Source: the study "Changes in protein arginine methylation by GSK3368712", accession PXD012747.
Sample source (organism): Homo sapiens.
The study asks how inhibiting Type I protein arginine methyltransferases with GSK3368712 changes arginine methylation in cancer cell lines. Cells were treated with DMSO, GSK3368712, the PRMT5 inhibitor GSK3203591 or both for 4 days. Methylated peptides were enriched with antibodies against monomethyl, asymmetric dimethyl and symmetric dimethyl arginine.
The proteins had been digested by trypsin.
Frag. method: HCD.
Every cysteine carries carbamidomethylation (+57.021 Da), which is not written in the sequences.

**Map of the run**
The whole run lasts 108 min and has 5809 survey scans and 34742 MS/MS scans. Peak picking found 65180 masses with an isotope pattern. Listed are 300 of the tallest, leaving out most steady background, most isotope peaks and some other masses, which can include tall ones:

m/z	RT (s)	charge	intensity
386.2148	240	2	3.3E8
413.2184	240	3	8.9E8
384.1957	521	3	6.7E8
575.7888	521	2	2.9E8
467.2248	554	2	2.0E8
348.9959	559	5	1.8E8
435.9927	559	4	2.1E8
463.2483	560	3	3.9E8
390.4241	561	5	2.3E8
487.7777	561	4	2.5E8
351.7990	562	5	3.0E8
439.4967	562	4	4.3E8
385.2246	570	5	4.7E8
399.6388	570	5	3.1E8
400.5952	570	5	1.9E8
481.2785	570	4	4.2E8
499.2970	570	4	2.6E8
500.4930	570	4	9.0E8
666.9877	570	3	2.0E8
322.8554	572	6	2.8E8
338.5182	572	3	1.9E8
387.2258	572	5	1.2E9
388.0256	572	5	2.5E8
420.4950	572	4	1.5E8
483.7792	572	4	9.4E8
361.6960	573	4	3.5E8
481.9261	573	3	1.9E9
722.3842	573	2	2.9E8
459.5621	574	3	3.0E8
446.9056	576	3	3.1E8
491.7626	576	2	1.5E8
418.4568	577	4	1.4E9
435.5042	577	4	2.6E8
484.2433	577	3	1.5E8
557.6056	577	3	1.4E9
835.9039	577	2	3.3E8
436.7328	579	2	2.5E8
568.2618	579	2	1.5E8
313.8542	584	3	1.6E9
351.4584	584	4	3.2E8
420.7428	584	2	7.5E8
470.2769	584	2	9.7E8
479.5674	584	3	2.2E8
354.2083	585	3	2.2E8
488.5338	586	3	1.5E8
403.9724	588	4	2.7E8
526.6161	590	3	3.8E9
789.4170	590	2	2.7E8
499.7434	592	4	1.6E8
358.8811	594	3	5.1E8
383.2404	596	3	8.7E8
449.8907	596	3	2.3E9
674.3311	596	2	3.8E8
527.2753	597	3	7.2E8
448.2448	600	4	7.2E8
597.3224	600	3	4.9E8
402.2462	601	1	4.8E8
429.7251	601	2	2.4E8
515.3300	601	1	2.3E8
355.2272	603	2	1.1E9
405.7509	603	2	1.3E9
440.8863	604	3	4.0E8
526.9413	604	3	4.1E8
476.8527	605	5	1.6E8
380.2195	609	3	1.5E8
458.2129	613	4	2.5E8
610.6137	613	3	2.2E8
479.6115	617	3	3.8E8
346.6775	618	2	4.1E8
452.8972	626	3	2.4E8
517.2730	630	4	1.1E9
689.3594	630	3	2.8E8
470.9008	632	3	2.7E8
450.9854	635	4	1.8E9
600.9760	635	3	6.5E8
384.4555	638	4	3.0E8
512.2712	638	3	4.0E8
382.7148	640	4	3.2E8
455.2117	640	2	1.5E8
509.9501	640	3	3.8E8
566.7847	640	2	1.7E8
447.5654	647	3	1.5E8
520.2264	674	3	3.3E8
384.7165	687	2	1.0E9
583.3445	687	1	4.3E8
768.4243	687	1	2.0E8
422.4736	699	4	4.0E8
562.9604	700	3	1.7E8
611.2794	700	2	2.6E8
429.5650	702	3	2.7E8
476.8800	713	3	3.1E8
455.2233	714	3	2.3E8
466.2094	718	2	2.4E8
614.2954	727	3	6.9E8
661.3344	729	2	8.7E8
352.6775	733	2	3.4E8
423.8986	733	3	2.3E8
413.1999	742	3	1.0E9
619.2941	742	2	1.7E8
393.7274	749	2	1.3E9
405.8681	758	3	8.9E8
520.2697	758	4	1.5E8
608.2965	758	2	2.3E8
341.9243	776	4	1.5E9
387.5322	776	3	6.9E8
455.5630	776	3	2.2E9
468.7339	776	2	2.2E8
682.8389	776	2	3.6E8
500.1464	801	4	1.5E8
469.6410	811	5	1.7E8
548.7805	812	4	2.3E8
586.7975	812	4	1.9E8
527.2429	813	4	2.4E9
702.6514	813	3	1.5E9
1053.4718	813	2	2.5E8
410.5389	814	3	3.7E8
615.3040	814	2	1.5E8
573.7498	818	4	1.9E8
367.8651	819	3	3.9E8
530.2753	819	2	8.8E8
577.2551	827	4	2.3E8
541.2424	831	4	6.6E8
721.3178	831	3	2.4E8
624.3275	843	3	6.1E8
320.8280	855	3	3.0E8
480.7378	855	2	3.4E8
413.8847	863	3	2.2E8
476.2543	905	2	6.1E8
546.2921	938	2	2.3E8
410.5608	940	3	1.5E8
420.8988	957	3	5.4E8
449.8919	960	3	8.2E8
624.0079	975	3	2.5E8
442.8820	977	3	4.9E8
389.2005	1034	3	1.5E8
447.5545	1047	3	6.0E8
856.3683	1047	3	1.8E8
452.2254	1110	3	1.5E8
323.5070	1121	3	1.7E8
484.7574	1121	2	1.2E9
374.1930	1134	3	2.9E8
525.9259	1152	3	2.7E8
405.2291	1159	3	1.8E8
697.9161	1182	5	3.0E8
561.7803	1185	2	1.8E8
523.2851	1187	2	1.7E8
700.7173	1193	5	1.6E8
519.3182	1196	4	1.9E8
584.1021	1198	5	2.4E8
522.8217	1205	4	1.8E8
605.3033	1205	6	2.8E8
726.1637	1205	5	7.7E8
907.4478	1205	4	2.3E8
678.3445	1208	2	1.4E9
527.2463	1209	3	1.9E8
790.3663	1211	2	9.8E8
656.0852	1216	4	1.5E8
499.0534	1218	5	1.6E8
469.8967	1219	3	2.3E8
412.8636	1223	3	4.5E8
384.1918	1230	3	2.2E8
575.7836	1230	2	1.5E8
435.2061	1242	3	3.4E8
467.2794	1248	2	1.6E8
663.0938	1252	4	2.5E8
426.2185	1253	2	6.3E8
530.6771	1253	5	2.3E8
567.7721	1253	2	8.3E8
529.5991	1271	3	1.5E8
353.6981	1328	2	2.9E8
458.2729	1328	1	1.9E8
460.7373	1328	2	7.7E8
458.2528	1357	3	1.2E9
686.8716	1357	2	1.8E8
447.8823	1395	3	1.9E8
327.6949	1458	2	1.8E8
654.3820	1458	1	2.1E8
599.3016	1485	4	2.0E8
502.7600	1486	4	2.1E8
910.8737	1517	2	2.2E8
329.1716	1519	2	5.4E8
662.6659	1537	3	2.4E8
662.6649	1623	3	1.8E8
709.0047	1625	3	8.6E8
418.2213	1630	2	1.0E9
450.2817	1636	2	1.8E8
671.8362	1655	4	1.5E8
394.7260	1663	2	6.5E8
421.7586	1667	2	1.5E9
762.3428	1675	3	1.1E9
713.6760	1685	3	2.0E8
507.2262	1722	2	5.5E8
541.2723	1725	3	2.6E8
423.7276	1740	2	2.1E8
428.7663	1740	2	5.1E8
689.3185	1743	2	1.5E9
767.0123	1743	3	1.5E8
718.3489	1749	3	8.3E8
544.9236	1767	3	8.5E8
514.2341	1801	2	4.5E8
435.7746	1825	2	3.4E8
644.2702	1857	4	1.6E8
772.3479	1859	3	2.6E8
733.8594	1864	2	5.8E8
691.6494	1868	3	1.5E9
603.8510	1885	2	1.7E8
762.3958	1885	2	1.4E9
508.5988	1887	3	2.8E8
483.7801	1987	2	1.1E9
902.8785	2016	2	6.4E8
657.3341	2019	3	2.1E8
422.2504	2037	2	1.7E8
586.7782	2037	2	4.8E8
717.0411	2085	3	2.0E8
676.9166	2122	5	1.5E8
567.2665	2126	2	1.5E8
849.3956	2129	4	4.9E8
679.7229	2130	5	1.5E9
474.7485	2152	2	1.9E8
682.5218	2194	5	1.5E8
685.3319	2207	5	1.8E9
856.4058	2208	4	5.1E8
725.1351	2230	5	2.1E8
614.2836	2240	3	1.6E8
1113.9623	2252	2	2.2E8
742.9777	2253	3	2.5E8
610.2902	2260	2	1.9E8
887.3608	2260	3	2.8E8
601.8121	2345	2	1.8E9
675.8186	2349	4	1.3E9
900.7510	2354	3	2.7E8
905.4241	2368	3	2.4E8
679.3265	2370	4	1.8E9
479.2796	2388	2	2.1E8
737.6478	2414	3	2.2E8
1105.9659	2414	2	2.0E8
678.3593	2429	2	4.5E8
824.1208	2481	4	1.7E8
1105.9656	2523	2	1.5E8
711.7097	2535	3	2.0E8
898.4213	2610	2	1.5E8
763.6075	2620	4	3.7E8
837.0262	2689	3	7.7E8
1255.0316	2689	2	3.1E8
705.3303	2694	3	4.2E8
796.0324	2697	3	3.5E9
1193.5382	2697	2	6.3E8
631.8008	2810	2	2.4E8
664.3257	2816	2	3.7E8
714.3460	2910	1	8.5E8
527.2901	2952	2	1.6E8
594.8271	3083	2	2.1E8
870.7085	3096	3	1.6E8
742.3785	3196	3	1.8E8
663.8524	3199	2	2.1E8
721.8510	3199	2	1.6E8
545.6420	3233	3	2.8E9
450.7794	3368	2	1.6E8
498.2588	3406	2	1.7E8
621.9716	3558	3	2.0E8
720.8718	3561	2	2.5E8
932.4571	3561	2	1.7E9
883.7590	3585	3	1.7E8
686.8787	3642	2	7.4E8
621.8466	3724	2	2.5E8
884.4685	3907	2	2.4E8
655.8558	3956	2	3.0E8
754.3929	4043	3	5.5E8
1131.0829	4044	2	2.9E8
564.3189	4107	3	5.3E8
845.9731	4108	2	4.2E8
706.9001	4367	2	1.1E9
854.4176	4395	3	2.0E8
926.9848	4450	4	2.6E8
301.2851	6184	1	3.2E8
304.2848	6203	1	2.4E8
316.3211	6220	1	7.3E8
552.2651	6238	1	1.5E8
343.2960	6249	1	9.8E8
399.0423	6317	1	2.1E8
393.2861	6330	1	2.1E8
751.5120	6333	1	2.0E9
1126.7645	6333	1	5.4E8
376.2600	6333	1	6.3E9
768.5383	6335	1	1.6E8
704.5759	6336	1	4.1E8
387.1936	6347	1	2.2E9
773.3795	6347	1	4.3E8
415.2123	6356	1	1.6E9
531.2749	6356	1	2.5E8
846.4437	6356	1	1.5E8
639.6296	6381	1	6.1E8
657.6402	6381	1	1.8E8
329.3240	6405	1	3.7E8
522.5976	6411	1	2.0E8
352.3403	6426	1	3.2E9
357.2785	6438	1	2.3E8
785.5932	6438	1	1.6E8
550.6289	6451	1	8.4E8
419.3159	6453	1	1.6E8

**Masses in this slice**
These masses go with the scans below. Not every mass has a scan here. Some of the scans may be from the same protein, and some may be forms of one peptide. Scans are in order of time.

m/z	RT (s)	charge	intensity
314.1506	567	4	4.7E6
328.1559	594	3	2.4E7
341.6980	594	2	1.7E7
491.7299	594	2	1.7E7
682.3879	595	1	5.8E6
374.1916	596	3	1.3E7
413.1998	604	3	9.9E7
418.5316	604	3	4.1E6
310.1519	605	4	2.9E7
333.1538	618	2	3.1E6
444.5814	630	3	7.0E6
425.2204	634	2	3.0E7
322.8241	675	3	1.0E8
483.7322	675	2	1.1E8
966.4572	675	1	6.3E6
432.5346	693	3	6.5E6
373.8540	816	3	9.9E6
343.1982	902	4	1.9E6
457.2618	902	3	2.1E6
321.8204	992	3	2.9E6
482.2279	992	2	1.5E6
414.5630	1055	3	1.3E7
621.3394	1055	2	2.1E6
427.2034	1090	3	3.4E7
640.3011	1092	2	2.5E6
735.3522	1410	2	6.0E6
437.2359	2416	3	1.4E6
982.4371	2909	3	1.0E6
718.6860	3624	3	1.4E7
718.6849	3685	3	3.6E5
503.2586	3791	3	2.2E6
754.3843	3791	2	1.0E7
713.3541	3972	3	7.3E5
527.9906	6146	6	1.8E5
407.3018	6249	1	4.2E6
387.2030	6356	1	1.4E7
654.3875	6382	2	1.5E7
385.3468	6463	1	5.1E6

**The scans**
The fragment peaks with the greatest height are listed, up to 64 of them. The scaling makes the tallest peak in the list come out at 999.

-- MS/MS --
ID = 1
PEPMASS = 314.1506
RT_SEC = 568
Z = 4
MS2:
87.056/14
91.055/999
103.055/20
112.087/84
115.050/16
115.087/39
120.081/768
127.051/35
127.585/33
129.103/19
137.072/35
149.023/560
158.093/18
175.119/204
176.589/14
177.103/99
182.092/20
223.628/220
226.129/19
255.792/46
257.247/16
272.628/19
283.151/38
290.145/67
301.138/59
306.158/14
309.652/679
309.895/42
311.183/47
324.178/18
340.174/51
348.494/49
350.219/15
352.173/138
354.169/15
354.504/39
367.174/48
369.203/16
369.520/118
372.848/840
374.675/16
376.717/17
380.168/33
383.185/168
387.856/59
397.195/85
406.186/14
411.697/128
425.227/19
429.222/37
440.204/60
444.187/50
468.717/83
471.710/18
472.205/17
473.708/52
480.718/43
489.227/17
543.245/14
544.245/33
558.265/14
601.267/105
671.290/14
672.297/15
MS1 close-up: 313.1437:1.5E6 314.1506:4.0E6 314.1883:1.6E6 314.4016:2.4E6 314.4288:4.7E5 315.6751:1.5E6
Peak assignments:
175.119	y(1)
290.145	y(2)
223.628	y(3)²⁺
309.652	y(5)²⁺
383.185	y(6)²⁺
255.792	y(6)³⁺
411.697	y(7)²⁺
440.204	y(8)²⁺
468.717	y(9)²⁺
369.520	y(10)³⁺
489.227	b(5)
158.093	y(1)-NH3
429.222	y(3)-NH3
544.245	y(4)-NH3
272.628	y(4)-NH3²⁺
601.267	y(5)-NH3
374.675	y(6)-NH3²⁺
301.138	b(2)-NH3
311.183	b(3)-CH4SO
425.227	b(5)-CH4SO
472.205	b(5)-NH3
309.895	p-NH3⁴⁺
87.056	internal GG-CO
115.050	internal GG
444.187	internal GDRD
112.087	R-NH3 immonium
120.081	F immonium
Ranking:
  M[Oxidation]R[Methyl]GGGFGDRDR (confidence 99%)
From: Probable ATP-dependent RNA helicase DDX17 (DDX17, Q92841)

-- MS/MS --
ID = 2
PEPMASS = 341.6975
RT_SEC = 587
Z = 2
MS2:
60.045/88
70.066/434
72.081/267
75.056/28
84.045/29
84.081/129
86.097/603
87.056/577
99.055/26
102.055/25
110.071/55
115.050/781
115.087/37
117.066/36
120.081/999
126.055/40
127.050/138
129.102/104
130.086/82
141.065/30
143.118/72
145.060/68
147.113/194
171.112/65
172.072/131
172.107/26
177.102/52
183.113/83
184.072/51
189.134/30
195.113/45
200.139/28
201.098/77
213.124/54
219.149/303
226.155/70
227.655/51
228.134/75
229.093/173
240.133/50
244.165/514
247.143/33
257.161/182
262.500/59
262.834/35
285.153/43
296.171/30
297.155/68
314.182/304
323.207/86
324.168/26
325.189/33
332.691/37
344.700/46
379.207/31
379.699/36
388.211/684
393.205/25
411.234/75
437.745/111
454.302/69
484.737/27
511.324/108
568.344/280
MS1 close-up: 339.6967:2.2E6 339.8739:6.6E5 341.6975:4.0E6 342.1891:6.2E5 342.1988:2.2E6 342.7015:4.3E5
Peak assignments:
147.113	y(1)
244.165	y(2)
454.302	y(4)
227.655	y(4)²⁺
511.324	y(5)
568.344	y(6)
115.050	b(2)
172.072	b(3)
229.093	b(4)
129.102	y(1)-H2O
130.086	y(1)-NH3
226.155	y(2)-H2O
323.207	y(3)-H2O
324.168	b(5)-H2O
87.056	a(2)
201.098	a(4)
332.691	p-H2O²⁺
143.118	internal GL-CO
171.112	internal GL
195.113	internal PP
228.134	internal GGL
285.153	internal GGGL
325.189	internal GGLP
70.066	P immonium
84.081	K-NH3 immonium
86.097	L/I immonium
Ranking:
  GGGGLPPK (confidence 98%)
From: Probable ATP-dependent RNA helicase DDX17 (DDX17, Q92841)

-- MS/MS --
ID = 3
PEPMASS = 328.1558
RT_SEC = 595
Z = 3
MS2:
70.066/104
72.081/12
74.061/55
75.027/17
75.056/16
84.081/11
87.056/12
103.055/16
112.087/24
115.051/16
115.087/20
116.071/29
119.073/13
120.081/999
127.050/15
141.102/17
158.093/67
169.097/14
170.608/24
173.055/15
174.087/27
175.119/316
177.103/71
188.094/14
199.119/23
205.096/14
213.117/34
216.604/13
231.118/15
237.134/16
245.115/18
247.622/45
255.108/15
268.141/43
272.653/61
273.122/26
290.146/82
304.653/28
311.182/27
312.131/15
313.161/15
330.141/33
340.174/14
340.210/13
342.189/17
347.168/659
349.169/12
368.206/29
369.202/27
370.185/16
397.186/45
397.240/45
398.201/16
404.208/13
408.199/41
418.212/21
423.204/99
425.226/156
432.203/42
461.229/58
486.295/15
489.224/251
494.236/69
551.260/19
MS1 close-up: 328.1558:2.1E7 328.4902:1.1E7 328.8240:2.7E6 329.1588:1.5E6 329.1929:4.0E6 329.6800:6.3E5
Against scan 1, the neutral mass is about 271.13 Da lighter. The peaks in common include scan 1's b(5), y(1) and y(2). Moved by the same mass, divided by the ion's charge: scan 1's y(5)²⁺ to 174.087 (y(3)²⁺ here), y(6)²⁺ to 247.622 (y(4)²⁺ here).
Peak assignments:
175.119	y(1)
290.146	y(2)
347.168	y(3)
174.087	y(3)²⁺
494.236	y(4)
247.622	y(4)²⁺
551.260	y(5)
418.212	y(8)²⁺
188.094	b(3)²⁺
432.203	b(4)
216.604	b(4)²⁺
489.224	b(5)
245.115	b(5)²⁺
158.093	y(1)-NH3
273.122	y(2)-NH3
330.141	y(3)-NH3
311.182	b(3)-CH4SO
368.206	b(4)-CH4SO
425.226	b(5)-CH4SO
404.208	a(4)
461.229	a(5)
87.056	internal GG-CO
115.051	internal GG
173.055	internal GD
177.103	internal GF-CO
205.096	internal GF
342.189	internal R[Methyl]GGG
112.087	R-NH3 immonium
120.081	F immonium
Ranking:
  M[Oxidation]R[Methyl]GGGFGDR (confidence 99%)
From: Probable ATP-dependent RNA helicase DDX17 (DDX17, Q92841)

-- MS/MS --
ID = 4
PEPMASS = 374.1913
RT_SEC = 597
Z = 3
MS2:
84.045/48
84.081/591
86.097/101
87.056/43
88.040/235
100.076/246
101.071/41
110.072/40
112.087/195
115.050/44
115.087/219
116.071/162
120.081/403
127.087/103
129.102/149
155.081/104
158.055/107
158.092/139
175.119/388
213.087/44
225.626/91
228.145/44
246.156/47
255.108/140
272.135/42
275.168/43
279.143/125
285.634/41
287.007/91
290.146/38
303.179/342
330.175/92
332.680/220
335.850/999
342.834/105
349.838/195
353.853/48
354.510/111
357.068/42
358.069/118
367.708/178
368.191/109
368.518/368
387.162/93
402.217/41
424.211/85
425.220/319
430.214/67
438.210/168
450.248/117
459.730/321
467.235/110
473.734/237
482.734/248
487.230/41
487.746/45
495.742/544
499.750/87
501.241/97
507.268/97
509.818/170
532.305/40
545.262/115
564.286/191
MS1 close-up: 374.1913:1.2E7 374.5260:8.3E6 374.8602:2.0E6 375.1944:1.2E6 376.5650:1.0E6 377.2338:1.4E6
Peak assignments:
175.119	y(1)
246.156	y(2)
303.179	y(3)
450.248	y(4)
225.626	y(4)²⁺
507.268	y(5)
564.286	y(6)
367.708	y(7)²⁺
425.220	y(8)²⁺
335.850	y(9)³⁺
272.135	b(2)
387.162	b(3)
279.143	b(4)²⁺
438.210	b(8)²⁺
473.734	b(9)²⁺
158.092	y(1)-NH3
228.145	y(2)-H2O
255.108	b(2)-NH3
88.040	a(1)
368.191	p-H2O³⁺
368.518	p-NH3³⁺
112.087	R-NH3 immonium
120.081	F immonium
Ranking:
  DRDR[Methyl]GGFGAR (confidence 99%)
From: Probable ATP-dependent RNA helicase DDX17 (DDX17, Q92841)

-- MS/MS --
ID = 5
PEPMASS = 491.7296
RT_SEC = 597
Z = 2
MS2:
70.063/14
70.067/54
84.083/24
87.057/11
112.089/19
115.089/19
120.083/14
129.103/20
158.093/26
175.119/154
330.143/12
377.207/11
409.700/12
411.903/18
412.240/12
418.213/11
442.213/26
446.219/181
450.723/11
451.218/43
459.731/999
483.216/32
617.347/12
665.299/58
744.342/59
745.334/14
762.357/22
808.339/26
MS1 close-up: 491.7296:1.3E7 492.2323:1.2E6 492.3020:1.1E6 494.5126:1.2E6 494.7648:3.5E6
Peak assignments:
175.119	y(1)
665.299	y(7)
418.213	y(8)²⁺
808.339	b(8)
158.093	y(1)-NH3
330.143	y(3)-NH3
409.700	y(8)-NH3²⁺
744.342	b(8)-CH4SO
459.731	p-CH4SO²⁺
483.216	p-NH3²⁺
120.083	F immonium
Ranking:
  M[Oxidation]R[Methyl]GGGFGDR (confidence 90%)
From: Probable ATP-dependent RNA helicase DDX17 (DDX17, Q92841)

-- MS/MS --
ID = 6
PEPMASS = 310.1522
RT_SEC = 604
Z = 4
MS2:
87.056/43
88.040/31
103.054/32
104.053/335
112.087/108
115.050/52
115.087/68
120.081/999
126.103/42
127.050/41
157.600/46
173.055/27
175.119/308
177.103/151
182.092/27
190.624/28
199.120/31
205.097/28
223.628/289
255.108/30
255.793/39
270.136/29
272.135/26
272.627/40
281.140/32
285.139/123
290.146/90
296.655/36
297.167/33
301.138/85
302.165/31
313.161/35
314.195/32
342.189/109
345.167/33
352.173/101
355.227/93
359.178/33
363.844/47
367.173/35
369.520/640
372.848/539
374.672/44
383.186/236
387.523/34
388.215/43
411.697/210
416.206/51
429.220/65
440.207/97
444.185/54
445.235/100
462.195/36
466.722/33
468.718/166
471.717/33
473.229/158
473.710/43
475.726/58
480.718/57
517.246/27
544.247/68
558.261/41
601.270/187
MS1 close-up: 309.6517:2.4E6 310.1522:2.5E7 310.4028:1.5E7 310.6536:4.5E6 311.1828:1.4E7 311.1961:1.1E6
Relative to scan 1, this peptide measures about 15.99 Da lighter. Recurring here: scan 1's y(2), y(3)²⁺, y(6)²⁺, y(6)³⁺, y(7)²⁺, y(8)²⁺, y(9)²⁺ and y(10)³⁺. Moved by the same mass: that scan's b(5) to 473.229.
Peak assignments:
175.119	y(1)
290.146	y(2)
223.628	y(3)²⁺
281.140	y(4)²⁺
383.186	y(6)²⁺
255.793	y(6)³⁺
411.697	y(7)²⁺
440.207	y(8)²⁺
468.718	y(9)²⁺
369.520	y(10)³⁺
302.165	b(2)
416.206	b(4)
473.229	b(5)
272.135	y(2)-H2O
429.220	y(3)-NH3
544.247	y(4)-NH3
272.627	y(4)-NH3²⁺
601.270	y(5)-NH3
301.138	y(5)-NH3²⁺
374.672	y(6)-NH3²⁺
285.139	b(2)-NH3
388.215	a(4)
445.235	a(5)
87.056	internal GG-CO
115.050	internal GG
173.055	internal GD
177.103	internal GF-CO
205.097	internal GF
342.189	internal R[Methyl]GGG
444.185	internal GDRD
88.040	D immonium
104.053	M immonium
112.087	R-NH3 immonium
120.081	F immonium
Ranking:
  MR[Methyl]GGGFGDRDR (confidence 99%)
From: Probable ATP-dependent RNA helicase DDX17 (DDX17, Q92841)

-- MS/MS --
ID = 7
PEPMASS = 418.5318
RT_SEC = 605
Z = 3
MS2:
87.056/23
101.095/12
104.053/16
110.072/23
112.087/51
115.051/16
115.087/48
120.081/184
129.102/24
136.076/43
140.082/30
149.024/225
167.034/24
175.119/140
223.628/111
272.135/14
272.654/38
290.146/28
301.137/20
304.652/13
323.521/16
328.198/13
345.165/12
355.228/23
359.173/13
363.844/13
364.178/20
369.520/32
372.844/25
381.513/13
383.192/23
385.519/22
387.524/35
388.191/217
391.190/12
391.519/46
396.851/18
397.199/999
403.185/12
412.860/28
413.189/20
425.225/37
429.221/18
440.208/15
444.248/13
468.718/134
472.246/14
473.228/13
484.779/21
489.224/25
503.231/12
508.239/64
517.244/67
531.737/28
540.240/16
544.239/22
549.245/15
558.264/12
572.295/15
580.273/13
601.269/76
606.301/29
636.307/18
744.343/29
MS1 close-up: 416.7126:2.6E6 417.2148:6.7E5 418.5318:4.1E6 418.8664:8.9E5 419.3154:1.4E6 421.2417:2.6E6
The same neutral mass as scan 1, in a different charge state. Recurring here: that scan's b(5), y(1), y(2), y(3)²⁺, y(8)²⁺, y(9)²⁺ and y(10)³⁺.
Peak assignments:
175.119	y(1)
290.146	y(2)
223.628	y(3)²⁺
440.208	y(8)²⁺
468.718	y(9)²⁺
369.520	y(10)³⁺
489.224	b(5)
540.240	b(10)²⁺
272.135	y(2)-H2O
429.221	y(3)-NH3
601.269	y(5)-NH3
403.185	y(7)-NH3²⁺
301.137	b(2)-NH3
425.225	b(5)-CH4SO
572.295	b(6)-CH4SO
744.343	b(8)-CH4SO
397.199	p-CH4SO³⁺
412.860	p-NH3³⁺
104.053	M immonium
112.087	R-NH3 immonium
120.081	F immonium
Ranking:
  M[Oxidation]R[Methyl]GGGFGDRDR (confidence 99%)
From: Probable ATP-dependent RNA helicase DDX17 (DDX17, Q92841)

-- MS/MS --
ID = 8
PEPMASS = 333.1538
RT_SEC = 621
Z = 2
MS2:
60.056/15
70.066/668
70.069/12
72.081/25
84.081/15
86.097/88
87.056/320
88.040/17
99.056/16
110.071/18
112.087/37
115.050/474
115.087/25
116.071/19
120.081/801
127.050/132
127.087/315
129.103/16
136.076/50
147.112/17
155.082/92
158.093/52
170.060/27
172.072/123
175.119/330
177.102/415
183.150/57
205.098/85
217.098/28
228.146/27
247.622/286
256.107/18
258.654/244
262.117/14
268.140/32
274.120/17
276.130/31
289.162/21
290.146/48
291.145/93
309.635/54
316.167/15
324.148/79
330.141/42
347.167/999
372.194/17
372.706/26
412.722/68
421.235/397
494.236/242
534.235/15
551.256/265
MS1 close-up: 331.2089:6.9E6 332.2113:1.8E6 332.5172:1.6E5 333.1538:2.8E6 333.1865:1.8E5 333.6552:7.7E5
Relative to scan 3, the neutral mass is about 317.15 Da lighter. The peaks in common include that scan's y(1), y(2), y(3), y(4), y(4)²⁺ and y(5). Shifted by that mass: that scan's b(4) to 115.050 (b(2) here), b(5) to 172.072 (b(3) here).
Peak assignments:
175.119	y(1)
290.146	y(2)
347.167	y(3)
494.236	y(4)
247.622	y(4)²⁺
551.256	y(5)
276.130	y(5)²⁺
115.050	b(2)
172.072	b(3)
158.093	y(1)-NH3
330.141	y(3)-NH3
534.235	y(5)-NH3
87.056	a(2)
324.148	p-H2O²⁺
177.102	internal GF-CO
205.098	internal GF
262.117	internal GGF
88.040	D immonium
112.087	R-NH3 immonium
120.081	F immonium
Ranking:
  GGGFGDR (confidence 95%)
From: Probable ATP-dependent RNA helicase DDX17 (DDX17, Q92841)

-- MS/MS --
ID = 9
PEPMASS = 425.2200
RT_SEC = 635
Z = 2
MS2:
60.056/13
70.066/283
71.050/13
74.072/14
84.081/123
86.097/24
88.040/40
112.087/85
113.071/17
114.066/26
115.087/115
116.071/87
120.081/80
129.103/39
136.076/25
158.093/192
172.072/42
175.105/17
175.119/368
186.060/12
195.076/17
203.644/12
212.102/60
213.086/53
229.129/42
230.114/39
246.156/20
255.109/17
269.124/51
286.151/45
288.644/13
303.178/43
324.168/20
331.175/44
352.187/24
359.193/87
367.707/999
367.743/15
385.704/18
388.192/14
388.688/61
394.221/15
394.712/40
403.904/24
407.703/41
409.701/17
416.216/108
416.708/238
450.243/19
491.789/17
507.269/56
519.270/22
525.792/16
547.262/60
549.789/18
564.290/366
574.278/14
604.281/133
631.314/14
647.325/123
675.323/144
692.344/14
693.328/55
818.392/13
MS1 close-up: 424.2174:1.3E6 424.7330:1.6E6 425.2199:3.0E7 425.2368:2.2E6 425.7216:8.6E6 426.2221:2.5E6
Against scan 4, the neutral mass is about 271.13 Da lighter. Shared peaks include that scan's y(1), y(2), y(3), y(4), y(5), y(6) and y(7)²⁺.
Peak assignments:
175.119	y(1)
246.156	y(2)
303.178	y(3)
450.243	y(4)
507.269	y(5)
564.290	y(6)
367.707	y(7)²⁺
286.151	b(2)
547.262	b(5)
604.281	b(6)
675.323	b(7)
158.093	y(1)-NH3
229.129	y(2)-NH3
359.193	y(7)-NH3²⁺
269.124	b(2)-NH3
88.040	a(1)
519.270	a(5)
647.325	a(7)
416.216	p-H2O²⁺
416.708	p-NH3²⁺
112.087	R-NH3 immonium
120.081	F immonium
Ranking:
  DR[Methyl]GGFGAR (confidence 99%)
From: Probable ATP-dependent RNA helicase DDX17 (DDX17, Q92841)

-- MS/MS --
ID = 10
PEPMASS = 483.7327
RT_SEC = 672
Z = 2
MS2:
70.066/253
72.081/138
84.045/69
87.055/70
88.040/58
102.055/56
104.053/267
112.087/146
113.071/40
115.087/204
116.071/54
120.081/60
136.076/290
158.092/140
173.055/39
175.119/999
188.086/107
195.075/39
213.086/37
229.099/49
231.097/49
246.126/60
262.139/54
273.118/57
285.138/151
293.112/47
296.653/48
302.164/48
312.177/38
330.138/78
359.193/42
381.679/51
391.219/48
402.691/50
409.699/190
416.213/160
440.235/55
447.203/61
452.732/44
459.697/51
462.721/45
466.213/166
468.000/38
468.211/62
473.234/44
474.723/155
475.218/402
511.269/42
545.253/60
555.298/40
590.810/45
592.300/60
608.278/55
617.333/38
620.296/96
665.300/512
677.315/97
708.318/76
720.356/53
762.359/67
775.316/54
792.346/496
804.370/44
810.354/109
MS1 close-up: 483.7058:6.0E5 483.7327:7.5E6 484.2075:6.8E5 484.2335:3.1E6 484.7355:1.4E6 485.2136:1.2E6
Compared with scan 5, the neutral mass is about 15.99 Da lighter. The peaks in common include scan 5's y(1) and y(7). Moved by the same mass: scan 5's b(8) to 792.346.
Peak assignments:
175.119	y(1)
608.278	y(6)
665.300	y(7)
302.164	b(2)
416.213	b(4)
473.234	b(5)
620.296	b(6)
677.315	b(7)
792.346	b(8)
158.092	y(1)-NH3
273.118	y(2)-NH3
330.138	y(3)-NH3
409.699	y(8)-NH3²⁺
285.138	b(2)-NH3
775.316	b(8)-NH3
592.300	a(6)
474.723	p-H2O²⁺
475.218	p-NH3²⁺
173.055	internal GD
88.040	D immonium
104.053	M immonium
112.087	R-NH3 immonium
120.081	F immonium
Ranking:
  MR[Methyl]GGGFGDR (confidence 99%)
From: Probable ATP-dependent RNA helicase DDX17 (DDX17, Q92841)

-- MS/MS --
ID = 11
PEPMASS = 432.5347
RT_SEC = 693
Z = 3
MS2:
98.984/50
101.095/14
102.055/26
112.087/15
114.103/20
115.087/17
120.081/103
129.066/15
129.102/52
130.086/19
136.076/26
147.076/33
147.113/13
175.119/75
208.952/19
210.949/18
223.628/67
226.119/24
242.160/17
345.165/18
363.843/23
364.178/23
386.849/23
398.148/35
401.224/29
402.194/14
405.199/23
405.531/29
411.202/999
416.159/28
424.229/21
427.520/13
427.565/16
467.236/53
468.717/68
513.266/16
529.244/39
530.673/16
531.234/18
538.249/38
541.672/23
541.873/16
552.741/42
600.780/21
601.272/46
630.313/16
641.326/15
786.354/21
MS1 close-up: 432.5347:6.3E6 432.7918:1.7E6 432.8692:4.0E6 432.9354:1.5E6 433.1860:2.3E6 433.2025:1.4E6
Against scan 7, this peptide measures about 42.01 Da heavier. The peaks in common include that scan's y(1), y(3)²⁺ and y(9)²⁺. Moved by the same mass: that scan's b(5) to 531.234.
Peak assignments:
175.119	y(1)
223.628	y(3)²⁺
468.717	y(9)²⁺
531.234	b(5)
601.272	y(5)-NH3
467.236	b(5)-CH4SO
786.354	b(8)-CH4SO
552.741	b(10)-NH3²⁺
411.202	p-CH4SO³⁺
112.087	R-NH3 immonium
120.081	F immonium
Ranking:
  [Acetyl]-M[Oxidation]R[Methyl]GGGFGDRDR (confidence 90%)
From: Probable ATP-dependent RNA helicase DDX17 (DDX17, Q92841)

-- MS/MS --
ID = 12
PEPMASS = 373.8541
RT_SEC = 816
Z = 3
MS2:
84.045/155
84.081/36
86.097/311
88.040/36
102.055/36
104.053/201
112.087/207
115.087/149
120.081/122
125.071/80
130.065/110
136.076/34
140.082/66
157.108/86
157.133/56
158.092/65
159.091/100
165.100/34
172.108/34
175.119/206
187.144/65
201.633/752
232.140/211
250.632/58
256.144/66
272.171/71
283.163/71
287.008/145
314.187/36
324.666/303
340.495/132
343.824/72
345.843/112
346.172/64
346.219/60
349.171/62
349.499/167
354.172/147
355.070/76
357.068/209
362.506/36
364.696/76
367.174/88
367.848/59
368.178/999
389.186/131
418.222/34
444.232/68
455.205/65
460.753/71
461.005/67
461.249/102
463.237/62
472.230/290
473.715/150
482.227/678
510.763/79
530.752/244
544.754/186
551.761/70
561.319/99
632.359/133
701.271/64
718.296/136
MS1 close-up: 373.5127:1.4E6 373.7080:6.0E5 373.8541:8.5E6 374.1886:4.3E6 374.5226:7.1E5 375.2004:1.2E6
Peak assignments:
175.119	y(1)
232.140	y(2)
201.633	y(3)²⁺
324.666	y(5)²⁺
389.186	y(6)²⁺
482.227	y(7)²⁺
472.230	b(3)
718.296	b(5)
157.108	y(1)-H2O
158.092	y(1)-NH3
250.632	y(4)-NH3²⁺
473.715	y(7)-NH3²⁺
455.205	b(3)-NH3
701.271	b(5)-NH3
444.232	a(3)
367.848	p-H2O³⁺
368.178	p-NH3³⁺
84.045	E-H2O immonium
88.040	D immonium
102.055	E immonium
104.053	M immonium
112.087	R-NH3 immonium
159.091	W immonium
Ranking:
  RWEMDR[Methyl]GR (confidence 99%)
From: Suppressor of SWI4 1 homolog (PPAN, Q9NQ55)

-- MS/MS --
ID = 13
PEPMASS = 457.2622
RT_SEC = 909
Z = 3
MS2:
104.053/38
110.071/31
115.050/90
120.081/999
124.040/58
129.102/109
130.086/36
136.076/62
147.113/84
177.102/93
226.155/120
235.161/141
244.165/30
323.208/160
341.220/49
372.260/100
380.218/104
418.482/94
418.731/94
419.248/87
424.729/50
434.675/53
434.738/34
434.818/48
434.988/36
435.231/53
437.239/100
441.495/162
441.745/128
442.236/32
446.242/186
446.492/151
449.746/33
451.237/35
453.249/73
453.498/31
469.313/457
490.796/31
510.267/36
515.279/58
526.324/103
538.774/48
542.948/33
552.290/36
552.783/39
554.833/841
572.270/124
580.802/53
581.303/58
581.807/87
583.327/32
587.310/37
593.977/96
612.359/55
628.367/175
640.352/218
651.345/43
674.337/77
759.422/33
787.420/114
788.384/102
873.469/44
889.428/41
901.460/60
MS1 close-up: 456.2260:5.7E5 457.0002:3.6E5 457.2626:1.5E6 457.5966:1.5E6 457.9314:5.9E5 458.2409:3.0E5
Peak assignments:
147.113	y(1)
372.260	y(3)
469.313	y(4)
235.161	y(4)²⁺
526.324	y(11)²⁺
554.833	y(12)²⁺
628.367	y(13)²⁺
419.248	y(13)³⁺
115.050	b(2)
674.337	b(8)
788.384	b(10)
901.460	b(11)
451.237	b(11)²⁺
129.102	y(1)-H2O
130.086	y(1)-NH3
873.469	a(11)
226.155	internal PK
323.208	internal PPK
120.081	F immonium
Ranking:
  GGFGAR[Methyl]GGGGLPPKK (confidence 99%)
From: Probable ATP-dependent RNA helicase DDX17 (DDX17, Q92841)

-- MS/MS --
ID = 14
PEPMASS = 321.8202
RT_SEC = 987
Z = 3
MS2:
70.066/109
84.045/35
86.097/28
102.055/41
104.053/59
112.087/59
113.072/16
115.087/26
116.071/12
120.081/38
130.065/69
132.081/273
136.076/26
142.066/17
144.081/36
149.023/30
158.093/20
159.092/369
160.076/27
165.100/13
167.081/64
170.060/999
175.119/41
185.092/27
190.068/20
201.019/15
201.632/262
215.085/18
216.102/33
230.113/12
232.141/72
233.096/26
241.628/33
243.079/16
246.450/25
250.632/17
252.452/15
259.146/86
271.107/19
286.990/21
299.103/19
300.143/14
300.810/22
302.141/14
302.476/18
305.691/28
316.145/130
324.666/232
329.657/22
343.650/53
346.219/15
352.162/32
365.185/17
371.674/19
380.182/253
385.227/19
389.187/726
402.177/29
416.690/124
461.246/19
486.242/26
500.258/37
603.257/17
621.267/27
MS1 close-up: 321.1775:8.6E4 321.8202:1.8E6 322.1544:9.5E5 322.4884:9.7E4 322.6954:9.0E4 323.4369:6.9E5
Relative to scan 12, the neutral mass is about 156.10 Da lighter. Recurring here: scan 12's y(1), y(2), y(3)²⁺, y(5)²⁺ and y(6)²⁺.
Peak assignments:
175.119	y(1)
232.141	y(2)
201.632	y(3)²⁺
259.146	y(4)²⁺
324.666	y(5)²⁺
389.187	y(6)²⁺
158.093	y(1)-NH3
385.227	y(3)-NH3
500.258	y(4)-NH3
250.632	y(4)-NH3²⁺
380.182	y(6)-H2O²⁺
316.145	p-NH3³⁺
84.045	E-H2O immonium
102.055	E immonium
104.053	M immonium
112.087	R-NH3 immonium
159.092	W immonium
Ranking:
  WEMDR[Methyl]GR (confidence 99%)
From: Suppressor of SWI4 1 homolog (PPAN, Q9NQ55)

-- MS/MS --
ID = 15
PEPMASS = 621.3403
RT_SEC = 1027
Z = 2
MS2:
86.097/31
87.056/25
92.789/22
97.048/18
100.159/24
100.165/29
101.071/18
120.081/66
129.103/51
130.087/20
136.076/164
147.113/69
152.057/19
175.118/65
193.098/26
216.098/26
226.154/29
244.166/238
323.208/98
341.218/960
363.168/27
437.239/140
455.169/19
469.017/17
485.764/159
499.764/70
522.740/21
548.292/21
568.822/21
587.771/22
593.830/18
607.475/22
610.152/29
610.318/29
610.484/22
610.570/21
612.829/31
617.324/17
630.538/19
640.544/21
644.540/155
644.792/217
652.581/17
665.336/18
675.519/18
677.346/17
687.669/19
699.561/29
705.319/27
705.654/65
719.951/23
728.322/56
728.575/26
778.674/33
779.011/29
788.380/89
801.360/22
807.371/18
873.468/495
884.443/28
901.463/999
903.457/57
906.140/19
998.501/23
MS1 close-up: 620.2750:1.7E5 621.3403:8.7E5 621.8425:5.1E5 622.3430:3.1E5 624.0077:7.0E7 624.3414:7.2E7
Against scan 13, this peptide measures about 128.10 Da lighter. Shared peaks include that scan's b(10), b(11) and y(1). Shifted by that mass: that scan's y(3) to 244.166 (y(2) here), y(4) to 341.218 (y(3) here).
Peak assignments:
147.113	y(1)
244.166	y(2)
341.218	y(3)
788.380	b(10)
901.463	b(11)
499.764	b(12)²⁺
548.292	b(13)²⁺
129.103	y(1)-H2O
130.087	y(1)-NH3
226.154	y(2)-H2O
323.208	y(3)-H2O
884.443	b(11)-NH3
87.056	a(2)
873.468	a(11)
612.829	p-NH3²⁺
86.097	L/I immonium
120.081	F immonium
Ranking:
  GGFGAR[Methyl]GGGGLPPK (confidence 90%)
From: Probable ATP-dependent RNA helicase DDX17 (DDX17, Q92841)

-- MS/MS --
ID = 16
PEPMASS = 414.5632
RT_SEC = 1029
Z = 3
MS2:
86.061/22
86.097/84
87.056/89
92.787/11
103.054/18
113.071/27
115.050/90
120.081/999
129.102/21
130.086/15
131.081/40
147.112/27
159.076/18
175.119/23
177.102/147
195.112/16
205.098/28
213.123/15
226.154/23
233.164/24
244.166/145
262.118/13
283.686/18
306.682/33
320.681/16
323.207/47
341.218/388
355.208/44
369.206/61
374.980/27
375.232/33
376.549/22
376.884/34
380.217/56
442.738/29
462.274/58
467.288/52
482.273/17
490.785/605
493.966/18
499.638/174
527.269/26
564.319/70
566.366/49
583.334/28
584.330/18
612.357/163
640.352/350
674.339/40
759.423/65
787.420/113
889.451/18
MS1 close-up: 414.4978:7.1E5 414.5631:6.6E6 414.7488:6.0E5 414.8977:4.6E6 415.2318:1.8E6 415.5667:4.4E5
Same neutral mass as scan 15, in a different charge state and at about the same time. Shared peaks include that scan's y(1), y(2) and y(3).
Peak assignments:
147.112	y(1)
244.166	y(2)
341.218	y(3)
462.274	y(10)²⁺
490.785	y(11)²⁺
564.319	y(12)²⁺
376.549	y(12)³⁺
115.050	b(2)
262.118	b(3)
674.339	b(8)
129.102	y(1)-H2O
130.086	y(1)-NH3
226.154	y(2)-H2O
323.207	y(3)-H2O
482.273	y(11)-NH3²⁺
87.056	a(2)
177.102	internal GF-CO
195.112	internal PP
205.098	internal GF
86.097	L/I immonium
120.081	F immonium
Ranking:
  GGFGAR[Methyl]GGGGLPPK (confidence 99%)
From: Probable ATP-dependent RNA helicase DDX17 (DDX17, Q92841)

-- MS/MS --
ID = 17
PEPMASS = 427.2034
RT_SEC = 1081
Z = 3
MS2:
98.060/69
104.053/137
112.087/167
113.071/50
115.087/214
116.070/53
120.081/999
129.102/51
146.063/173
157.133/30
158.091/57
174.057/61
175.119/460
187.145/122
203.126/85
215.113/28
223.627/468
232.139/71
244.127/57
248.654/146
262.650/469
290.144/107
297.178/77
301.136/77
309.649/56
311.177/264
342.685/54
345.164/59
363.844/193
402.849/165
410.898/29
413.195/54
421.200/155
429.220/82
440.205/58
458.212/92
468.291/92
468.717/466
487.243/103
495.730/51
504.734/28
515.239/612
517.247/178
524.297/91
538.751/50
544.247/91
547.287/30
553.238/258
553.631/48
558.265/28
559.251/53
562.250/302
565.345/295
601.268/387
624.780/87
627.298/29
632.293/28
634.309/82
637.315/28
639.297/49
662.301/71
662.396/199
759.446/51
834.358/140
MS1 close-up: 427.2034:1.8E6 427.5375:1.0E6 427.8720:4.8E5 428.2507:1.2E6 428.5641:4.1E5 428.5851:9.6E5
Against scan 11, the neutral mass is about 15.99 Da lighter. Shared peaks include that scan's y(1), y(3)²⁺ and y(9)²⁺. Shifted by that mass: scan 11's b(5) to 515.239.
Peak assignments:
175.119	y(1)
290.144	y(2)
223.627	y(3)²⁺
309.649	y(5)²⁺
440.205	y(8)²⁺
468.717	y(9)²⁺
174.057	b(1)
458.212	b(4)
515.239	b(5)
662.301	b(6)
834.358	b(8)
495.730	b(9)²⁺
553.238	b(10)²⁺
158.091	y(1)-NH3
429.220	y(3)-NH3
215.113	y(3)-NH3²⁺
544.247	y(4)-NH3
601.268	y(5)-NH3
301.136	y(5)-NH3²⁺
146.063	a(1)
487.243	a(5)
634.309	a(6)
421.200	p-H2O³⁺
104.053	M immonium
112.087	R-NH3 immonium
120.081	F immonium
Ranking:
  [Acetyl]-MR[Methyl]GGGFGDRDR (confidence 99%)
From: Probable ATP-dependent RNA helicase DDX17 (DDX17, Q92841)

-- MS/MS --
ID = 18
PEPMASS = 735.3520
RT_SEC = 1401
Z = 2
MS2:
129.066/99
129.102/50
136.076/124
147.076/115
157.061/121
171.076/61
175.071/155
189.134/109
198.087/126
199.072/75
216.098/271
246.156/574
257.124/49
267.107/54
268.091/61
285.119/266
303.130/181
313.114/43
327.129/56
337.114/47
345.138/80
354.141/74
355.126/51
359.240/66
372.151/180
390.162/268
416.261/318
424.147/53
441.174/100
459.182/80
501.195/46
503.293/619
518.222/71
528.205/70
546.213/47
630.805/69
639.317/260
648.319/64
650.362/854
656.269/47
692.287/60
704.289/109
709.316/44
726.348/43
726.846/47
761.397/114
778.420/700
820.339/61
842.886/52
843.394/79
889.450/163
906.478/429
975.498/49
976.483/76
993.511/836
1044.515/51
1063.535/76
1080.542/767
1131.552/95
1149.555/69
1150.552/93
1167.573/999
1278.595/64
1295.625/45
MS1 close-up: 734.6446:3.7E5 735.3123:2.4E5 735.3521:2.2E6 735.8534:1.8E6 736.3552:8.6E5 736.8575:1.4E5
Peak assignments:
189.134	y(1)
246.156	y(2)
359.240	y(3)
416.261	y(4)
503.293	y(5)
650.362	y(6)
778.420	y(7)
906.478	y(8)
993.511	y(9)
1080.542	y(10)
1167.573	y(11)
1295.625	y(12)
648.319	y(12)²⁺
175.071	b(2)
303.130	b(3)
390.162	b(4)
692.287	b(7)
820.339	b(8)
761.397	y(7)-NH3
889.450	y(8)-NH3
975.498	y(9)-H2O
976.483	y(9)-NH3
1149.555	y(11)-H2O
1150.552	y(11)-NH3
1278.595	y(12)-NH3
639.317	y(12)-H2O²⁺
157.061	b(2)-H2O
285.119	b(3)-H2O
372.151	b(4)-H2O
459.182	b(5)-H2O
546.213	b(6)-H2O
147.076	a(2)
726.348	p-H2O²⁺
726.846	p-NH3²⁺
198.087	internal SQ-H2O
216.098	internal SQ
257.124	internal QQ
Ranking:
  SSQSSSQQFSGIGR[Methyl] (confidence 99%)
From: Probable ATP-dependent RNA helicase DDX17 (DDX17, Q92841)

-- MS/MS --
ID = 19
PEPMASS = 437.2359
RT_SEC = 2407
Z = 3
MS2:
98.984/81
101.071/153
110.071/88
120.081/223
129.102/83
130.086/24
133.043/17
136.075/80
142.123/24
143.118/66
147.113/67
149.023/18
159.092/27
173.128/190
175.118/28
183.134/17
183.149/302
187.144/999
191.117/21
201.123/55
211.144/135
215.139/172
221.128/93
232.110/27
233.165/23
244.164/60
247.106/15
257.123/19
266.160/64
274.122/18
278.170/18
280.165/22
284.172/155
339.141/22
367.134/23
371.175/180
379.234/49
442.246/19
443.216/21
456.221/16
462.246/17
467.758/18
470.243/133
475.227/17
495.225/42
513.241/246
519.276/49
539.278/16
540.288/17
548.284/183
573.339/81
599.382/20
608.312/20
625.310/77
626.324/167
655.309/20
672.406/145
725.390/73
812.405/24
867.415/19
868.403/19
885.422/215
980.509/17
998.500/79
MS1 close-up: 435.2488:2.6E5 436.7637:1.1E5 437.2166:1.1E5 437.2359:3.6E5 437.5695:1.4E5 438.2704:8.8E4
Peak assignments:
147.113	y(1)
284.172	y(2)
456.221	y(4)
513.241	y(5)
257.123	y(5)²⁺
626.324	y(6)
725.390	y(7)
885.422	y(8)
443.216	y(8)²⁺
998.500	y(9)
548.284	y(10)²⁺
215.139	b(2)
129.102	y(1)-H2O
130.086	y(1)-NH3
266.160	y(2)-H2O
495.225	y(5)-H2O
608.312	y(6)-H2O
867.415	y(8)-H2O
868.403	y(8)-NH3
539.278	y(10)-H2O²⁺
187.144	a(2)
183.149	internal LP-CO
211.144	internal LP
274.122	internal LC
367.134	internal GGDH
371.175	internal PLC
470.243	internal PLCV
110.071	H immonium
133.043	C(cam) immonium
Ranking:
  TLPLCVIGGDHK (confidence 99%)
From: Nucleoporin Nup37 (NUP37, Q8NFH4)

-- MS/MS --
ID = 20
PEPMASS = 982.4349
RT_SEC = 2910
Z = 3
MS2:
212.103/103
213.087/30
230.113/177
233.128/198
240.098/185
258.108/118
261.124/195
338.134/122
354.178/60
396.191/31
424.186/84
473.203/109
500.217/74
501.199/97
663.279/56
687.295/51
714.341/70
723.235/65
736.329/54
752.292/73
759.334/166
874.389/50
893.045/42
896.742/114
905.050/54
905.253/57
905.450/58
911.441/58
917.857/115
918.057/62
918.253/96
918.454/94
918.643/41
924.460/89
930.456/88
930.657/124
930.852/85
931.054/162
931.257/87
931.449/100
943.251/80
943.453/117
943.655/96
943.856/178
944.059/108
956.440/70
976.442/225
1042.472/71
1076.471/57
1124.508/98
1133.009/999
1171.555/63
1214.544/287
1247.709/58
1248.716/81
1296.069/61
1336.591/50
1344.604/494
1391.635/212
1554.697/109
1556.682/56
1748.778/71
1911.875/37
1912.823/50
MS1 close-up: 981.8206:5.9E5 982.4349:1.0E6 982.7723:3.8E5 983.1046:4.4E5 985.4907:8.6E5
Peak assignments:
759.334	y(6)
1171.555	y(9)
1391.635	y(11)
1554.697	y(12)
1748.778	y(14)
1133.009	y(18)²⁺
1214.544	y(19)²⁺
1296.069	y(20)²⁺
1344.604	y(21)²⁺
896.742	y(21)³⁺
258.108	b(2)
1124.508	y(18)-NH3²⁺
240.098	b(2)-H2O
338.134	b(3)-NH3
500.217	b(4)-H2O
501.199	b(4)-NH3
663.279	b(5)-H2O
687.295	b(11)-H2O²⁺
230.113	a(2)
976.442	p-H2O³⁺
233.128	internal PY-CO
261.124	internal PY
354.178	internal PQQ
424.186	internal PYY
Ranking:
  QEPYYPQQYGHYGYNQR[Methyl]PPYGYY (confidence 90%)
From: RNA guanine-N7 methyltransferase activating subunit (RAMAC, Q9BTL3) (or a close relative)

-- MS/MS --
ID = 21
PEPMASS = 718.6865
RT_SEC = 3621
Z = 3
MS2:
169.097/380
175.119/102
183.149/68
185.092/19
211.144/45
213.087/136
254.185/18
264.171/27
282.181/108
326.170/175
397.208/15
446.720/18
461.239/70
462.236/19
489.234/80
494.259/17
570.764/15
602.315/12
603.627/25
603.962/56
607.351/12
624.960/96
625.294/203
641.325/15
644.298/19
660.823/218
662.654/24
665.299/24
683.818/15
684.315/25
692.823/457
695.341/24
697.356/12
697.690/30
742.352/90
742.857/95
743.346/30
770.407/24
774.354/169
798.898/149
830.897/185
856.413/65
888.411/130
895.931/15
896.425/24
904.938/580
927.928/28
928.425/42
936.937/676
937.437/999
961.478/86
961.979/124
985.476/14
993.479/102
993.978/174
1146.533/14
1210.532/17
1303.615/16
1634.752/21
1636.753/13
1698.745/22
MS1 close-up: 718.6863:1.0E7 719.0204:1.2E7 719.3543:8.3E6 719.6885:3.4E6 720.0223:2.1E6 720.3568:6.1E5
Peak assignments:
175.119	y(1)
665.299	y(7)
570.764	y(11)²⁺
644.298	y(12)²⁺
692.823	y(13)²⁺
774.354	y(14)²⁺
888.411	y(16)²⁺
936.937	y(17)²⁺
624.960	y(17)³⁺
993.479	y(18)²⁺
662.654	y(18)³⁺
169.097	b(2)
282.181	b(3)
494.259	b(5)
770.407	b(7)
660.823	y(13)-CH4SO²⁺
683.818	y(13)-H2O²⁺
684.315	y(13)-NH3²⁺
742.352	y(14)-CH4SO²⁺
856.413	y(16)-CH4SO²⁺
904.938	y(17)-CH4SO²⁺
927.928	y(17)-H2O²⁺
928.425	y(17)-NH3²⁺
961.478	y(18)-CH4SO²⁺
264.171	b(3)-H2O
895.931	b(17)-NH3²⁺
254.185	a(3)
697.356	p-CH4SO³⁺
326.170	internal LPD
489.234	internal PDLY
625.294	y(17)³⁺ M+1
742.857	y(14)-CH4SO²⁺ M+1
896.425	b(17)-NH3²⁺ M+1
937.437	y(17)²⁺ M+1
961.979	y(18)-CH4SO²⁺ M+1
993.978	y(18)²⁺ M+1
Ranking:
  APLPDLYPFGTM[Oxidation]R[Methyl]GGGFGDR (confidence 99%)
From: Probable ATP-dependent RNA helicase DDX17 (DDX17, Q92841)

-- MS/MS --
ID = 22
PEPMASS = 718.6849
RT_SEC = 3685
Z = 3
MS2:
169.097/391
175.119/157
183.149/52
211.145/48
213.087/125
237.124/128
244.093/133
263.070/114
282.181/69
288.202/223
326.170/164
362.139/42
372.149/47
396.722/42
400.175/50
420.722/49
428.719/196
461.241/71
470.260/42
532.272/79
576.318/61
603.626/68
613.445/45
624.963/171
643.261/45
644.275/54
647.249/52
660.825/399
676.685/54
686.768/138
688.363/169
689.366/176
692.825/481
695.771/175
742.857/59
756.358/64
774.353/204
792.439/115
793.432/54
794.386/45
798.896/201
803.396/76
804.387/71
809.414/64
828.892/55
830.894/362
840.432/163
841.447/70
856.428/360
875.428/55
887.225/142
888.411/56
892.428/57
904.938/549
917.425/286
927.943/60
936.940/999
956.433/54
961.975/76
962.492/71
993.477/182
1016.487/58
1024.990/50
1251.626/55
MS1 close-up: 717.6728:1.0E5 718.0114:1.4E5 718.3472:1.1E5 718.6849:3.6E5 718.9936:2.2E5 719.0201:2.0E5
Same precursor as scan 21. The peaks in common include scan 21's b(3), y(1), y(13)²⁺, y(14)²⁺, y(16)²⁺, y(17)²⁺, y(17)³⁺ and y(18)²⁺.
Peak assignments:
175.119	y(1)
692.825	y(13)²⁺
774.353	y(14)²⁺
830.894	y(15)²⁺
888.411	y(16)²⁺
936.940	y(17)²⁺
624.963	y(17)³⁺
993.477	y(18)²⁺
169.097	b(2)
282.181	b(3)
660.825	y(13)-CH4SO²⁺
798.896	y(15)-CH4SO²⁺
904.938	y(17)-CH4SO²⁺
927.943	y(17)-H2O²⁺
326.170	internal LPD
Ranking:
  APLPDLYPFGTM[Oxidation]R[Methyl]GGGFGDR (confidence 90%)
From: Probable ATP-dependent RNA helicase DDX17 (DDX17, Q92841)

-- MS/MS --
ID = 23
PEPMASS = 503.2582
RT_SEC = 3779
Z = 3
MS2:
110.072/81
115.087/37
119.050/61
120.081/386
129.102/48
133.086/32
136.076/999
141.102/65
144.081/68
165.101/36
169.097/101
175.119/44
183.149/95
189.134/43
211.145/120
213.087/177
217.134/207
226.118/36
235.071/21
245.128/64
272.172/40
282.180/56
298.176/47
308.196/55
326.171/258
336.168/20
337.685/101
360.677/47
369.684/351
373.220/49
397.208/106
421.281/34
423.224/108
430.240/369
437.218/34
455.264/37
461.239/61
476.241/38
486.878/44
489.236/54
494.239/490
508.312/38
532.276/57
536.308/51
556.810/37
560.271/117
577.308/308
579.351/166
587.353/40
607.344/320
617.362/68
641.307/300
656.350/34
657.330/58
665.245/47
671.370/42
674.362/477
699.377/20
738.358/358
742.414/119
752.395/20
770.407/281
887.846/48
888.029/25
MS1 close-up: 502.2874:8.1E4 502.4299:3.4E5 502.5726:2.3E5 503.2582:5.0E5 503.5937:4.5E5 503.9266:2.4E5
Against scan 22, this peptide measures about 646.28 Da lighter. Recurring here: that scan's b(2) and b(3). Moved by the same mass, divided by the ion's charge: scan 22's y(13)²⁺ to 369.684 (y(6)²⁺ here).
Peak assignments:
189.134	y(1)
336.168	y(2)
437.218	y(3)
494.239	y(4)
641.307	y(5)
738.358	y(6)
369.684	y(6)²⁺
169.097	b(2)
282.180	b(3)
607.344	b(6)
770.407	b(7)
272.172	y(2)-CH4SO
373.220	y(3)-CH4SO
430.240	y(4)-CH4SO
577.308	y(5)-CH4SO
674.362	y(6)-CH4SO
337.685	y(6)-CH4SO²⁺
360.677	y(6)-H2O²⁺
752.395	b(7)-H2O
141.102	a(2)
579.351	a(6)
742.414	a(7)
183.149	internal PL-CO
211.145	internal PL
213.087	internal PD
217.134	internal PF-CO
245.128	internal PF
308.196	internal PLP
326.171	internal LPD
423.224	internal PLPD
489.236	internal PDLY
536.308	internal PLPDL
120.081	F immonium
136.076	Y immonium
Ranking:
  APLPDLYPFGTM[Oxidation]R[Methyl] (confidence 99%)
From: Probable ATP-dependent RNA helicase DDX17 (DDX17, Q92841)

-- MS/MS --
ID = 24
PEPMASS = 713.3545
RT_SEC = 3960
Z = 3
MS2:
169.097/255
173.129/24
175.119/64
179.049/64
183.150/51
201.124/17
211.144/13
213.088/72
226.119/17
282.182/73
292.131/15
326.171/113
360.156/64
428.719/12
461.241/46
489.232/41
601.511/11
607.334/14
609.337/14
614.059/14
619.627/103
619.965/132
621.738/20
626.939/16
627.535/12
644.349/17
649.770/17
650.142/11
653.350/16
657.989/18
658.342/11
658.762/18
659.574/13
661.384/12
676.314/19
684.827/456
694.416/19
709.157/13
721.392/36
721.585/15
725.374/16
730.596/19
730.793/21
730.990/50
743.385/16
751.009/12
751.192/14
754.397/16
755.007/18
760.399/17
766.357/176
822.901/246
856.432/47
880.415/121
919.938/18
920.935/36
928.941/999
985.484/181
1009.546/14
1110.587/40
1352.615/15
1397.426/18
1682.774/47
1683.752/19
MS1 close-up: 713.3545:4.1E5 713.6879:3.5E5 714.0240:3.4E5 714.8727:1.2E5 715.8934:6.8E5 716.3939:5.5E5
Relative to scan 22, the neutral mass is about 15.99 Da lighter. Shared peaks include scan 22's b(2), b(3) and y(1). Shifted by that mass, divided by the ion's charge: scan 22's y(13)²⁺ to 684.827, y(14)²⁺ to 766.357, y(16)²⁺ to 880.415, y(17)²⁺ to 928.941, y(17)³⁺ to 619.627.
Peak assignments:
175.119	y(1)
684.827	y(13)²⁺
766.357	y(14)²⁺
880.415	y(16)²⁺
928.941	y(17)²⁺
619.627	y(17)³⁺
985.484	y(18)²⁺
169.097	b(2)
282.182	b(3)
676.314	y(13)-NH3²⁺
919.938	y(17)-H2O²⁺
183.150	internal PL-CO
211.144	internal PL
213.088	internal PD
326.171	internal LPD
489.232	internal PDLY
619.965	y(17)³⁺ M+1
Ranking:
  APLPDLYPFGTMR[Methyl]GGGFGDR (confidence 90%)
From: Probable ATP-dependent RNA helicase DDX17 (DDX17, Q92841)

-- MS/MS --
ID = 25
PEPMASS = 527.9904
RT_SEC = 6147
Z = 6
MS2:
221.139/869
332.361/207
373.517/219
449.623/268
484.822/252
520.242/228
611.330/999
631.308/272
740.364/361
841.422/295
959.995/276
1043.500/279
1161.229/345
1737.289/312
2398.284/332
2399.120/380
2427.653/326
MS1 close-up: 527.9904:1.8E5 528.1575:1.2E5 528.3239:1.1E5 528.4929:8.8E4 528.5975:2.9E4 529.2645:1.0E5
Peak assignments: none
Ranking: no confident match

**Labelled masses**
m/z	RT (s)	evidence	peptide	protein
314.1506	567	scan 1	M[Oxidation]R[Methyl]GGGFGDRDR	DDX17
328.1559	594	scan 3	M[Oxidation]R[Methyl]GGGFGDR	DDX17
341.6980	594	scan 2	GGGGLPPK	DDX17
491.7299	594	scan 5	M[Oxidation]R[Methyl]GGGFGDR	DDX17
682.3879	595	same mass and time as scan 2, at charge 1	GGGGLPPK	DDX17
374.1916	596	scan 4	DRDR[Methyl]GGFGAR	DDX17
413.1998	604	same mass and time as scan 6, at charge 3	MR[Methyl]GGGFGDRDR	DDX17
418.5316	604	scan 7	M[Oxidation]R[Methyl]GGGFGDRDR	DDX17
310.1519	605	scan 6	MR[Methyl]GGGFGDRDR	DDX17
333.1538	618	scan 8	GGGFGDR	DDX17
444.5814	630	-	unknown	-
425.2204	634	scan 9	DR[Methyl]GGFGAR	DDX17
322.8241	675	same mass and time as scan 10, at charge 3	MR[Methyl]GGGFGDR	DDX17
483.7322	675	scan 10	MR[Methyl]GGGFGDR	DDX17
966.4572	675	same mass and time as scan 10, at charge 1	MR[Methyl]GGGFGDR	DDX17
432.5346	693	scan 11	[Acetyl]-M[Oxidation]R[Methyl]GGGFGDRDR	DDX17
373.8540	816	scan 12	RWEMDR[Methyl]GR	PPAN
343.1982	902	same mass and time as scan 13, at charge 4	GGFGAR[Methyl]GGGGLPPKK	DDX17
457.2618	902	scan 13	GGFGAR[Methyl]GGGGLPPKK	DDX17
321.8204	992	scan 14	WEMDR[Methyl]GR	PPAN
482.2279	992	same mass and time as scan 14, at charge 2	WEMDR[Methyl]GR	PPAN
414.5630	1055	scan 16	GGFGAR[Methyl]GGGGLPPK	DDX17
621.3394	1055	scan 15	GGFGAR[Methyl]GGGGLPPK	DDX17
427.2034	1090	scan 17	[Acetyl]-MR[Methyl]GGGFGDRDR	DDX17
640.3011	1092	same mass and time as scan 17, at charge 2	[Acetyl]-MR[Methyl]GGGFGDRDR	DDX17
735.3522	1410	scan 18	SSQSSSQQFSGIGR[Methyl]	DDX17
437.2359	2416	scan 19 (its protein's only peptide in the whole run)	TLPLCVIGGDHK	NUP37 (rests on one peptide)
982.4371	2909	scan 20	QEPYYPQQYGHYGYNQR[Methyl]PPYGYY	RAMAC (or a close relative)
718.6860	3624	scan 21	APLPDLYPFGTM[Oxidation]R[Methyl]GGGFGDR	DDX17
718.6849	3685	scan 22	APLPDLYPFGTM[Oxidation]R[Methyl]GGGFGDR	DDX17
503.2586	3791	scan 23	APLPDLYPFGTM[Oxidation]R[Methyl]	DDX17
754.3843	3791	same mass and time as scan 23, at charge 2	APLPDLYPFGTM[Oxidation]R[Methyl]	DDX17
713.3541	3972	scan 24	APLPDLYPFGTMR[Methyl]GGGFGDR	DDX17
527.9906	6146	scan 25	unknown	-
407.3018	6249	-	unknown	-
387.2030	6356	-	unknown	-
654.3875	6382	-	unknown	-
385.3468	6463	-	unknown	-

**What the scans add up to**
- Scans 1, 2, 3, 4, 5, 6, 7, 8, 9, 10, 11, 13, 15, 16, 17, 18, 21, 22, 23 and 24: 11 peptides of Probable ATP-dependent RNA helicase DDX17 (DDX17, Q92841). These scans cover residues 69-109 and 671-684 of its 729 residues.
- Scans 12 and 14: 2 peptides of Suppressor of SWI4 1 homolog (PPAN, Q9NQ55). These scans cover residues 421-428 of its 473 residues.